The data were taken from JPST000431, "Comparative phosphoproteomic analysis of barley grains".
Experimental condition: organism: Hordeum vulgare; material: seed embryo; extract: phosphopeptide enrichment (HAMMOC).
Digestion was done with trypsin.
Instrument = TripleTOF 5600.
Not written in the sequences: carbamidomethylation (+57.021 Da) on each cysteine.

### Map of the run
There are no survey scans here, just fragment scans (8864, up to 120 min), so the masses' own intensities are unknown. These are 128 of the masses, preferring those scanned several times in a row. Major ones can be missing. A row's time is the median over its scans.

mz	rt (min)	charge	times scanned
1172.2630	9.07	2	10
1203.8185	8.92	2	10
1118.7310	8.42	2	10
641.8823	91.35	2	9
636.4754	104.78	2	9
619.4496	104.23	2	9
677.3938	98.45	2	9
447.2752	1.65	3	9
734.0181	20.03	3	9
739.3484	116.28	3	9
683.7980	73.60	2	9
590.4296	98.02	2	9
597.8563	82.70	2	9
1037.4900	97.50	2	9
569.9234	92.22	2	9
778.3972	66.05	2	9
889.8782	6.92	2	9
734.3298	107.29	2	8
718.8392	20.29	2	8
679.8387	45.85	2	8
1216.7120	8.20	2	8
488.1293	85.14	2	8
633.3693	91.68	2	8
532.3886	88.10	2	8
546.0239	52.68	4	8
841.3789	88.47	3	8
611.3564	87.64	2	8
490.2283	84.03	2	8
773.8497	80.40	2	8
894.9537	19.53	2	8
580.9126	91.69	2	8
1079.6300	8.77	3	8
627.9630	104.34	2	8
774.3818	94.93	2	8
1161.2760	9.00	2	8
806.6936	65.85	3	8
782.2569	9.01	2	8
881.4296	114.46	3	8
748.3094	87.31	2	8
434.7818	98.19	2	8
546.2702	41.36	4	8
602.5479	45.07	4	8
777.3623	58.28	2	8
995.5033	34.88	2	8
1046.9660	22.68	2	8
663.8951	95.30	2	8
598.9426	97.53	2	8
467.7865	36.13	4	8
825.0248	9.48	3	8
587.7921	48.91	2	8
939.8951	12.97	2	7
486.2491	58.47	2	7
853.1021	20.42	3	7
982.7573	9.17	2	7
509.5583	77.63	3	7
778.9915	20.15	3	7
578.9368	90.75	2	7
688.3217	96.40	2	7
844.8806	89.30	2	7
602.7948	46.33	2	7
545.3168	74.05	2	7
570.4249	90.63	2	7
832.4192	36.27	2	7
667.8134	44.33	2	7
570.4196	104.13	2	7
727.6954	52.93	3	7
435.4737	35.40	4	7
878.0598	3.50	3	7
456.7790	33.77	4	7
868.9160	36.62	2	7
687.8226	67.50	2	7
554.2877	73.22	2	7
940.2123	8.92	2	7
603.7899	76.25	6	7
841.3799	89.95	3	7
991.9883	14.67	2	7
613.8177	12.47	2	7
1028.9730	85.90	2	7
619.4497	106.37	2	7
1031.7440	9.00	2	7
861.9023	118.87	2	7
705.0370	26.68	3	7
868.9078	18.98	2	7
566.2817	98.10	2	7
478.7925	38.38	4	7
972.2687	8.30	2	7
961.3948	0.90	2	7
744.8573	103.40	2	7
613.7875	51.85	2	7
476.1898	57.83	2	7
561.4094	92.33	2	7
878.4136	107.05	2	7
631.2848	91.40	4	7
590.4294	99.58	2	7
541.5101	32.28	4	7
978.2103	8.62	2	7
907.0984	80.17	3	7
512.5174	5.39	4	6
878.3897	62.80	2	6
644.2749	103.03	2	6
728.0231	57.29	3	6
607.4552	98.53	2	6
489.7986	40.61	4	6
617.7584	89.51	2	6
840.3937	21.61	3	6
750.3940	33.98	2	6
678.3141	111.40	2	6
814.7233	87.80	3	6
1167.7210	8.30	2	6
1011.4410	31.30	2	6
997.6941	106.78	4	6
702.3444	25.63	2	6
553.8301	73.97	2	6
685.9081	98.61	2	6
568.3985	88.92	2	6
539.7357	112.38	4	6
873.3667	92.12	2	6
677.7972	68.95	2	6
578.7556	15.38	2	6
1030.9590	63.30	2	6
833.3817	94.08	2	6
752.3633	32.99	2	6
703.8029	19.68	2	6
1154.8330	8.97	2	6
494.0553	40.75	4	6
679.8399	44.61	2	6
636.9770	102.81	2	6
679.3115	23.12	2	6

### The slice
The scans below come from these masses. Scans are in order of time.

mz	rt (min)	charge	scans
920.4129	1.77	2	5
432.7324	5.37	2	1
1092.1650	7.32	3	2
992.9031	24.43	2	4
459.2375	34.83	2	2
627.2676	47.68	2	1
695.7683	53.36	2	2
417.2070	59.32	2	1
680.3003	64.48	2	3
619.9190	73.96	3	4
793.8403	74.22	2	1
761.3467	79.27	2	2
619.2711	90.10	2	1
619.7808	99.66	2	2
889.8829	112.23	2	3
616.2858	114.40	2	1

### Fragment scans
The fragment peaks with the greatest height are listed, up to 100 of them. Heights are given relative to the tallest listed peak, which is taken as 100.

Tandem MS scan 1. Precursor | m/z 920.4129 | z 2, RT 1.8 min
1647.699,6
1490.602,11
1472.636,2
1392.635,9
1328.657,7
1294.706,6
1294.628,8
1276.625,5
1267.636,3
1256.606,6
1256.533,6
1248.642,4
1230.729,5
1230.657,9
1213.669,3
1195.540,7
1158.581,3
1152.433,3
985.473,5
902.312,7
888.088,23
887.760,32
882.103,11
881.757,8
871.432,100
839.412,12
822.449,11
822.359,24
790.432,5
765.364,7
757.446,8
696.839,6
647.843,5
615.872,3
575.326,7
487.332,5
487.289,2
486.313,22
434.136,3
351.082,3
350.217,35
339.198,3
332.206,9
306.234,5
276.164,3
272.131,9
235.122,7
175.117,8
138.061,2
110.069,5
Candidate: VLHPQLS(+79.97)GQM(+15.99)S(+79.97)PLTR
Posterior probability: 95%
Other contenders: none found
What each peak is: 110.069 [Imm-H]; 175.117 [y1]; 276.164 [y2]; 332.206 [b3-H2O]; 339.198 [int(PQL)]; 350.217 [b3]; 575.326 [b5]; 871.432 [prec-H3PO4++]; 1256.533 [b11-H3PO4]; 1392.635 [y12-H3PO4]; 1490.602 [y12]; 1647.699 [b14-H2O]

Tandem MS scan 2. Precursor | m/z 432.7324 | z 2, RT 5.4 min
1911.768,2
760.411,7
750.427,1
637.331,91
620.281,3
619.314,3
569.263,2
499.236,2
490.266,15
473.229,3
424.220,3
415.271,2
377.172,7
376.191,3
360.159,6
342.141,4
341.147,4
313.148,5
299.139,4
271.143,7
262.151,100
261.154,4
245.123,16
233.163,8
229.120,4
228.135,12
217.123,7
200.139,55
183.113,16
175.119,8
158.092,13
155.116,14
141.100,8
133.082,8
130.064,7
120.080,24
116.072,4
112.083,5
Candidate: NIFLDSR
Posterior probability: 98%
Other contenders: none found
What each peak is: 120.080 [Imm-F]; 158.092 [y1-NH3]; 175.119 [y1]; 200.139 [a2]; 228.135 [b2]; 229.120 [int(LD)]; 245.123 [y2-NH3]; 262.151 [y2]; 377.172 [y3]; 424.220 [prec-NH3++]; 473.229 [y4-NH3]; 490.266 [y4]; 619.314 [y5-H2O]; 637.331 [y5]

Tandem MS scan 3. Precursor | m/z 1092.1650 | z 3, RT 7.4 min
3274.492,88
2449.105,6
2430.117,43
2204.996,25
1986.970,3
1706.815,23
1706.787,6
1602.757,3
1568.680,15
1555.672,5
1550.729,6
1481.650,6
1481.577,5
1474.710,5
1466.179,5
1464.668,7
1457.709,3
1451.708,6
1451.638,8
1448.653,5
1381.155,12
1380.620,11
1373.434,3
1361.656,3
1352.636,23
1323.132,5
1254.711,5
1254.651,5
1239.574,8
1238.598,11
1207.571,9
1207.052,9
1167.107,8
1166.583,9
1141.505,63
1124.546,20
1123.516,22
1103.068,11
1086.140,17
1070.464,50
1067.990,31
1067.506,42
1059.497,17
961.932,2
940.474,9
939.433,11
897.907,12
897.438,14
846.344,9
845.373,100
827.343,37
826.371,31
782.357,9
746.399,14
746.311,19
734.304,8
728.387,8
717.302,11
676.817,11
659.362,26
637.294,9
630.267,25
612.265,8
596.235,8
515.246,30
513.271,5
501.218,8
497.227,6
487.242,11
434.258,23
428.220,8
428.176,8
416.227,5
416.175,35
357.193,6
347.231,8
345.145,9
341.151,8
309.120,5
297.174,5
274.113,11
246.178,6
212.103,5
Candidate: SDAAAVDSQPGAAPNESPSAVNNGQLS(+79.97)PGASTVK
Posterior probability: 99%
Other contenders: none found
What each peak is: 212.103 [int(PN)]; 246.178 [y2]; 345.145 [b4]; 347.231 [y3]; 416.175 [b5]; 428.176 [int(DSQP)]; 434.258 [y4]; 497.227 [b6-H2O]; 515.246 [b6]; 612.265 [b7-H2O]; 630.267 [b7]; 659.362 [y7]; 676.817 [y13++]; 717.302 [b8]; 728.387 [y8-H3PO4]; 826.371 [y8]; 827.343 [b9-H2O]; 845.373 [b9]; 897.438 [y18++]; 961.932 [y19++]; 1059.497 [prec-H3PO4+++]; 1067.506 [y10]; 1070.464 [b12]; 1123.516 [b13-H2O]; 1124.546 [y11]; 1141.505 [b13]; 1166.583 [y25-H3PO4++]; 1207.052 [y25-NH3++]; 1238.598 [y12]; 1254.651 [y13-H3PO4]; 1323.132 [y27++]; 1352.636 [y13]; 1380.620 [y28++]; 1381.155 [y29-H3PO4++]; 1451.708 [y14]; 1481.650 [b16]; 1568.680 [b17]; 1706.815 [y17]; 2204.996 [y22]; 2430.117 [y25]; 2449.105 [b26]; 3274.492 [prec]

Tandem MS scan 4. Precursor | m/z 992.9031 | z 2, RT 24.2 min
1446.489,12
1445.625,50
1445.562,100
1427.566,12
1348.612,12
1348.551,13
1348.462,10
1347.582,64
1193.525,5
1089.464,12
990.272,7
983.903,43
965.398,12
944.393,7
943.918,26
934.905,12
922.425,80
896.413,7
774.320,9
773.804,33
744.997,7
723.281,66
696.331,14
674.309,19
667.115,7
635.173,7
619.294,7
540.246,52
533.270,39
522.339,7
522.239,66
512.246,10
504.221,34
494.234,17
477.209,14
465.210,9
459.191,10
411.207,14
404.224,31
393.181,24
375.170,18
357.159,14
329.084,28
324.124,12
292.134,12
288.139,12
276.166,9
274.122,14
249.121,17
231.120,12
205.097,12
Candidate: FGSFTPGSDS(+79.97)PEYEQTR
Posterior probability: 80%
Other contenders: FGSFTPGS(+79.97)DSPEYEQTR [20%]
The peaks do not settle the modification site.
What each peak is (first sequence): 205.097 [b2]; 249.121 [int(FT)]; 274.122 [b3-H2O]; 276.166 [y2]; 404.224 [y3]; 512.246 [a5]; 522.239 [b5-H2O]; 533.270 [y4]; 540.246 [b5]; 696.331 [y5]; 723.281 [y12++]; 773.804 [y13++]; 922.425 [y7]; 943.918 [prec-H3PO4++]; 965.398 [b10-H3PO4]; 983.903 [prec-H2O++]; 1347.582 [y12-H3PO4]; 1445.562 [y12]

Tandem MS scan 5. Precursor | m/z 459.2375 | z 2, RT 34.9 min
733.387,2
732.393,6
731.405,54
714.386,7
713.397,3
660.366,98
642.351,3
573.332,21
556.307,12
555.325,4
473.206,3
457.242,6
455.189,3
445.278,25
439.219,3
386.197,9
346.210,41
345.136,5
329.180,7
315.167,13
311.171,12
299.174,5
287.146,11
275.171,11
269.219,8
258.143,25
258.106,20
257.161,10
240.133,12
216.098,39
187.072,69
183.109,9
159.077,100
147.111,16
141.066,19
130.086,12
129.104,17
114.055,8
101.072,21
Candidate: DAASQVAQK
Posterior probability: 99%
Other contenders: none found
What each peak is: 101.072 [Imm-Q]; 129.104 [y1-H2O]; 130.086 [y1-NH3]; 147.111 [y1]; 159.077 [a2]; 187.072 [b2]; 216.098 [int(SQ)]; 257.161 [y2-H2O]; 258.106 [b3]; 258.143 [y2-NH3]; 275.171 [y2]; 315.167 [int(SQV)]; 329.180 [y3-NH3]; 345.136 [b4]; 346.210 [y3]; 445.278 [y4]; 455.189 [b5-H2O]; 473.206 [b5]; 556.307 [y5-NH3]; 573.332 [y5]; 642.351 [y6-H2O]; 660.366 [y6]; 713.397 [y7-H2O]; 714.386 [y7-NH3]; 731.405 [y7]

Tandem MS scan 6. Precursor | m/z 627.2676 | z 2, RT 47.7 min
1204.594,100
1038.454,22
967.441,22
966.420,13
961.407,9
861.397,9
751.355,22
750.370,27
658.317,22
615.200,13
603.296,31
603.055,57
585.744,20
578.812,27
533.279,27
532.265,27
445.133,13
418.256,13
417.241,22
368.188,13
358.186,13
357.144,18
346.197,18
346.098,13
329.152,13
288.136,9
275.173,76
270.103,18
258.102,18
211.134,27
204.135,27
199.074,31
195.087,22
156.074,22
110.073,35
Candidate: ESASEM(+15.99)ADAAAGK
Posterior probability: 90%
Other contenders: none found
What each peak is: 199.074 [b2-H2O]; 204.135 [y2]; 275.173 [y3]; 357.144 [b4-H2O]; 417.241 [y5]; 532.265 [y6]; 966.420 [y10]

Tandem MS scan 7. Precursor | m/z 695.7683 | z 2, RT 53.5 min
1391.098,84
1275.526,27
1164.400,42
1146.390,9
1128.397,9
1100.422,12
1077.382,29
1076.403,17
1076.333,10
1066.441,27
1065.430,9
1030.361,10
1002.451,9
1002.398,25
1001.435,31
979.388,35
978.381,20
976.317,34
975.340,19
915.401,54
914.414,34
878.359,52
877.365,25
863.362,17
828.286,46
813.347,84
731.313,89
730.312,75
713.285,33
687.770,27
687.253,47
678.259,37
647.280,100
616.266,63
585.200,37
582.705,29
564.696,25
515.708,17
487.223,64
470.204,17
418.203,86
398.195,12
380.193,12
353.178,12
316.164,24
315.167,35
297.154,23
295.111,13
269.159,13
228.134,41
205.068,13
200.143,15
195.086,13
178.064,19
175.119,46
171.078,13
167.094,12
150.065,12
Candidate: GGLSTM(+15.99)NES(+79.97)GGER
Posterior probability: 99%
Other contenders: none found
What each peak is: 175.119 [y1]; 228.134 [b3]; 297.154 [b4-H2O]; 315.167 [b4]; 418.203 [y4]; 487.223 [y5-H3PO4]; 585.200 [y5]; 616.266 [y6-H3PO4]; 687.253 [prec-NH3++]; 730.312 [y7-H3PO4]; 828.286 [y7]; 975.340 [y8]; 978.381 [y9-H3PO4]; 1030.361 [b10]; 1065.430 [y10-H3PO4]; 1146.390 [y10-NH3]

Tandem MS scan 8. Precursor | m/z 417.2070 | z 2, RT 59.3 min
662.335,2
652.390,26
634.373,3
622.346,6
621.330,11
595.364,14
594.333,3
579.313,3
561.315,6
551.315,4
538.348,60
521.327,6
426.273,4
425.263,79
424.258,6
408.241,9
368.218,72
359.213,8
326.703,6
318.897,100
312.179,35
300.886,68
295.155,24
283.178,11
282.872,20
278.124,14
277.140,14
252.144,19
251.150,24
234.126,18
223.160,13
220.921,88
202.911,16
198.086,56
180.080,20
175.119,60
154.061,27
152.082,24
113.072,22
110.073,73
Candidate: T(+79.97)GGILHR
Posterior probability: 99%
Other contenders: none found
What each peak is: 110.073 [Imm-H]; 175.119 [y1]; 198.086 [b3-H3PO4]; 251.150 [int(LH)]; 295.155 [y2-NH3]; 312.179 [y2]; 368.218 [prec-H3PO4++]; 424.258 [b5-H3PO4]; 425.263 [y3]; 538.348 [y4]; 561.315 [b6-H3PO4]; 595.364 [y5]; 652.390 [y6]

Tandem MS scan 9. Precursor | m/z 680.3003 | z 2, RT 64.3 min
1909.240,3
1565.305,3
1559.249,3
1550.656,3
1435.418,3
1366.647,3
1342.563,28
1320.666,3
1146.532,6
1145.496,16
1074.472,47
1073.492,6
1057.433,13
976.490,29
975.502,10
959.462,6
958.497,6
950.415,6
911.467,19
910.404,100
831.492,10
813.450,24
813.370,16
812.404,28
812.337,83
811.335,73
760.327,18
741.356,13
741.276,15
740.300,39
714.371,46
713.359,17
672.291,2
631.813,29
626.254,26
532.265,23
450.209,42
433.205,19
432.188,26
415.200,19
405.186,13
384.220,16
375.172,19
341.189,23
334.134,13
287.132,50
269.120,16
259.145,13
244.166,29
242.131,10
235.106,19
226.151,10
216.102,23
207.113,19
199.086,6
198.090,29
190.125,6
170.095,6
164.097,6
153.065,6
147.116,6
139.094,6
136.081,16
Candidate: GSAAYVANGSAS(+79.97)PK
Posterior probability: 95%
Other contenders: none found
What each peak is: 147.116 [y1]; 198.090 [b3-H2O]; 244.166 [y2]; 269.120 [b4-H2O]; 287.132 [b4]; 384.220 [y4-H3PO4]; 432.188 [b5-H2O]; 626.254 [y6]; 713.359 [y8-H3PO4]; 740.300 [y7]; 811.335 [y8]; 910.404 [y9]; 975.502 [y10-H3PO4]

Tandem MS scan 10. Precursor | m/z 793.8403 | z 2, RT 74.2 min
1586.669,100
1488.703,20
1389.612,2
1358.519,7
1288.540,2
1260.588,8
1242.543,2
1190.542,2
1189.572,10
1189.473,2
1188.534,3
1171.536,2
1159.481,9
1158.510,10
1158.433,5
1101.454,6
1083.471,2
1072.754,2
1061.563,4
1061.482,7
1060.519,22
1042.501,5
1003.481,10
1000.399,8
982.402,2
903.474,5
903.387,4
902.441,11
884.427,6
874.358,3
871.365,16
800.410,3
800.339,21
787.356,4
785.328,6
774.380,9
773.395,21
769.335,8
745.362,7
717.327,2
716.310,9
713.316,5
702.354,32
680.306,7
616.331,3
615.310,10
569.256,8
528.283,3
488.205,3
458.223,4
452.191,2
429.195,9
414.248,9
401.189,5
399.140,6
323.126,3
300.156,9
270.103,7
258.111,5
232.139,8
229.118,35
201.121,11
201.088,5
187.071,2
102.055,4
Candidate: VEAEGTEASSNLS(+79.97)GR
Posterior probability: 99%
Other contenders: none found
What each peak is: 102.055 [Imm-E]; 187.071 [int(EG)]; 201.088 [int(EA)]; 201.121 [a2]; 229.118 [b2]; 232.139 [y2]; 300.156 [b3]; 399.140 [y3]; 414.248 [y4-H3PO4]; 429.195 [b4]; 528.283 [y5-H3PO4]; 569.256 [b6-H2O]; 615.310 [y6-H3PO4]; 702.354 [y7-H3PO4]; 716.310 [b7]; 769.335 [b8-H2O]; 773.395 [y8-H3PO4]; 785.328 [prec-NH3++]; 787.356 [b8]; 800.339 [y7]; 871.365 [y8]; 902.441 [y9-H3PO4]; 982.402 [y9-H2O]; 1000.399 [y9]; 1003.481 [y10-H3PO4]; 1060.519 [y11-H3PO4]; 1101.454 [y10]; 1188.534 [b12]; 1260.588 [y13-H3PO4]; 1389.612 [y14-H3PO4]; 1586.669 [prec]

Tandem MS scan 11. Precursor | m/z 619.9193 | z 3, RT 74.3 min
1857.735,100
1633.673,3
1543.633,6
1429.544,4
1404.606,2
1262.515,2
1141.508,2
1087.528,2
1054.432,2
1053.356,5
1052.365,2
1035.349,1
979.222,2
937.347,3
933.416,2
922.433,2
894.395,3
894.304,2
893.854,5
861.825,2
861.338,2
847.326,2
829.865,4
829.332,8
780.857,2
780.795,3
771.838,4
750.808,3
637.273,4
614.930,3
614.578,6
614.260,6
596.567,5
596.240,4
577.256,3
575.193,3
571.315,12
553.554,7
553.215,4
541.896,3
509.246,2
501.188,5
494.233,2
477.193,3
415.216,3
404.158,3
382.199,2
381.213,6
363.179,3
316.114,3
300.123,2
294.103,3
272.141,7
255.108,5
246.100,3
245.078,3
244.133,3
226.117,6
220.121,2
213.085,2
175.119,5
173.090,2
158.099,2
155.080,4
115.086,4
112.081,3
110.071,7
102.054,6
Candidate: none found

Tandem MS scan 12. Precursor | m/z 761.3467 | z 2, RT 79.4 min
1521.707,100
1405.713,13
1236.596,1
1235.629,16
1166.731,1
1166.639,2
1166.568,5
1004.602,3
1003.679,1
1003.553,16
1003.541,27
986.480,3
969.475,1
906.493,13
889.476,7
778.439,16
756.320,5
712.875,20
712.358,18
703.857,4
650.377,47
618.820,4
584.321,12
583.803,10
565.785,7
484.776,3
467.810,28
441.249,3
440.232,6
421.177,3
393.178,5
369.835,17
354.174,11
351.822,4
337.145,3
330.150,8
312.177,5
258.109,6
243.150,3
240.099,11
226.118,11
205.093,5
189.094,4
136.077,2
Candidate: TSS(+79.97)YPQQPLQHR
Posterior probability: 65%
Other contenders: TS(+79.97)SYPQQPLQHR [20%]; T(+79.97)SSYPQQPLQHR [15%]
The peaks do not settle the modification site.
What each peak is (first sequence): 136.077 [Imm-Y]; 258.109 [b3-H3PO4]; 312.177 [y2]; 354.174 [int(PQQ)]; 421.177 [b4-H3PO4]; 440.232 [y3]; 583.803 [y9++]; 650.377 [y5]; 712.358 [prec-H3PO4++]; 778.439 [y6]; 889.476 [y7-NH3]; 906.493 [y7]; 1003.541 [y8]; 1235.629 [y10-H3PO4]

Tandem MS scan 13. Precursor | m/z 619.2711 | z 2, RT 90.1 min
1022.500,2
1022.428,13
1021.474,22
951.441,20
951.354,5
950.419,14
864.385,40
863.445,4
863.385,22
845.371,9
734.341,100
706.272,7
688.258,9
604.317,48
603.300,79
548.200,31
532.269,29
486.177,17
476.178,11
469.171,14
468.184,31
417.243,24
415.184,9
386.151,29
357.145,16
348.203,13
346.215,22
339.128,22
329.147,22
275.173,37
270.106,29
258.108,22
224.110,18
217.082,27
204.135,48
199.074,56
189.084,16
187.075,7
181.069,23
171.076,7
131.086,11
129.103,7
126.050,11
Relative to scan 6, the neutral mass is about 15.99 Da lighter. Shared peaks include scan 6's y2, y3, y5 and y6. Shifted by that mass: that scan's y10 to 950.419.
Candidate: ESASEMADAAAGK
Posterior probability: 99%
Other contenders: none found
What each peak is: 129.103 [y1-H2O]; 189.084 [a2]; 199.074 [b2-H2O]; 204.135 [y2]; 217.082 [b2]; 258.108 [int(ADA)]; 270.106 [b3-H2O]; 275.173 [y3]; 329.147 [int(ADAA)]; 346.215 [y4]; 357.145 [b4-H2O]; 417.243 [y5]; 486.177 [b5-H2O]; 532.269 [y6]; 603.300 [y7]; 688.258 [b7-H2O]; 706.272 [b7]; 734.341 [y8]; 845.371 [y9-H2O]; 863.385 [y9]; 950.419 [y10]; 1021.474 [y11]

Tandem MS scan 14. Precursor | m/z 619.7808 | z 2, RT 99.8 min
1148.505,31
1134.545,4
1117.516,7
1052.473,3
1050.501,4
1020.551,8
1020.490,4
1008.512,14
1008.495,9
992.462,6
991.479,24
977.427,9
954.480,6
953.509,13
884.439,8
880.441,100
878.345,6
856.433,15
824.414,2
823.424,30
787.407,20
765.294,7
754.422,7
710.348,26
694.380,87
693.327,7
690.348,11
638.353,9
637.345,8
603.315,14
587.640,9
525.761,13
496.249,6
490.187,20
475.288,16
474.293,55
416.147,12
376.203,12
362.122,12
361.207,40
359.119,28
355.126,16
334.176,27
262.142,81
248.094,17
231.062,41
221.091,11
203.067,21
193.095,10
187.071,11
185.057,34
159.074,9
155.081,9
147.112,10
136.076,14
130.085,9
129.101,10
Candidate: DDQGEGYLVDK
Posterior probability: 99%
Other contenders: none found
What each peak is: 129.101 [y1-H2O]; 130.085 [y1-NH3]; 136.076 [Imm-Y]; 147.112 [y1]; 187.071 [int(GE)]; 203.067 [a2]; 221.091 [int(GY)]; 231.062 [b2]; 262.142 [y2]; 334.176 [int(GYL)]; 359.119 [b3]; 361.207 [y3]; 416.147 [b4]; 474.293 [y4]; 496.249 [y9-NH3++]; 637.345 [y5]; 694.380 [y6]; 823.424 [y7]; 878.345 [b8]; 880.441 [y8]; 977.427 [b9]; 991.479 [y9-NH3]; 1008.495 [y9]

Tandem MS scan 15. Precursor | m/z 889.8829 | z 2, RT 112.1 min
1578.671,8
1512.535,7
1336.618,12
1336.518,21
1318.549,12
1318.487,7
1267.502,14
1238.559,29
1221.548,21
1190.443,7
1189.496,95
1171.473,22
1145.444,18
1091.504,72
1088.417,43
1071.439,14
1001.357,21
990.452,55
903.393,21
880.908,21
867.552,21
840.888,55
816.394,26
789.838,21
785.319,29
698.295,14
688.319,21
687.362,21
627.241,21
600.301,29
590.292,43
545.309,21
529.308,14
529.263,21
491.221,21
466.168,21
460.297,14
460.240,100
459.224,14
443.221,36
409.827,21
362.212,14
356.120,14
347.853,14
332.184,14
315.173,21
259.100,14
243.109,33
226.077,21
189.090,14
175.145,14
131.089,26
Candidate: SLNQFTSSESASPS(+79.97)TR
Posterior probability: 65%
Other contenders: SLNQFTSSESASPST(+79.97)R [20%]; SLNQFTSSESAS(+79.97)PSTR [10%]
The peaks do not settle the modification site.
What each peak is (first sequence): 243.109 [int(NQ)]; 443.221 [b4]; 491.221 [int(NQFT)]; 529.263 [y5-H3PO4]; 590.292 [b5]; 600.301 [y6-H3PO4]; 627.241 [y5]; 698.295 [y6]; 785.319 [y7]; 789.838 [y14++]; 816.394 [y8-H3PO4]; 840.888 [prec-H3PO4++]; 990.452 [y10-H3PO4]; 1088.417 [y10]; 1091.504 [y11-H3PO4]; 1171.473 [y11-H2O]; 1189.496 [y11]; 1221.548 [b12-H2O]; 1238.559 [y12-H3PO4]; 1318.549 [y12-H2O]; 1336.518 [y12]; 1336.618 [b13]; 1578.671 [y14]

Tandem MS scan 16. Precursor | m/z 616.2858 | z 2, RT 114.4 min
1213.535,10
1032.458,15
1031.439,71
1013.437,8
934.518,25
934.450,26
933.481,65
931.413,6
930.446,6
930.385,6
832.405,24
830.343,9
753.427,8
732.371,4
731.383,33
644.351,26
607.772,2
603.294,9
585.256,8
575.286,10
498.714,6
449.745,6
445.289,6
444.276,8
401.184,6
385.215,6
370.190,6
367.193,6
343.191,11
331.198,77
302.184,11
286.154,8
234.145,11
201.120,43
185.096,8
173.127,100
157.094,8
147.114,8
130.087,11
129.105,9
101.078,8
Candidate: TVTTS(+79.97)MSLPSK
Posterior probability: 65%
Other contenders: TVTTSMS(+79.97)LPSK [20%]; TVTT(+79.97)SMSLPSK [15%]
The peaks do not settle the modification site.
What each peak is (first sequence): 130.087 [y1-NH3]; 147.114 [y1]; 173.127 [a2]; 201.120 [b2]; 234.145 [y2]; 331.198 [y3]; 385.215 [b4-H2O]; 444.276 [y4]; 607.772 [prec-NH3++]; 644.351 [y6-H2O]; 731.383 [y7-H3PO4]; 832.405 [y8-H3PO4]; 930.385 [y8]; 933.481 [y9-H3PO4]; 1013.437 [y9-H2O]; 1031.439 [y9]

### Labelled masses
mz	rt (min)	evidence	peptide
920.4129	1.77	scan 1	VLHPQLS(+79.97)GQM(+15.99)S(+79.97)PLTR
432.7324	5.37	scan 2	NIFLDSR
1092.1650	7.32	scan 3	SDAAAVDSQPGAAPNESPSAVNNGQLS(+79.97)PGASTVK
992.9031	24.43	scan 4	FGSFTPGSDS(+79.97)PEYEQTR (site uncertain)
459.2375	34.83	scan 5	DAASQVAQK
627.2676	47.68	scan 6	ESASEM(+15.99)ADAAAGK
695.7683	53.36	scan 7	GGLSTM(+15.99)NES(+79.97)GGER
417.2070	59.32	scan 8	T(+79.97)GGILHR
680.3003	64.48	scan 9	GSAAYVANGSAS(+79.97)PK
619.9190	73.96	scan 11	unknown
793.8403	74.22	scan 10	VEAEGTEASSNLS(+79.97)GR
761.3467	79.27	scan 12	TSS(+79.97)YPQQPLQHR (site uncertain)
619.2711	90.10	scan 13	ESASEMADAAAGK
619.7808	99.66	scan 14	DDQGEGYLVDK
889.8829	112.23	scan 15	SLNQFTSSESASPS(+79.97)TR (site uncertain)
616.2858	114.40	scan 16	TVTTS(+79.97)MSLPSK (site uncertain)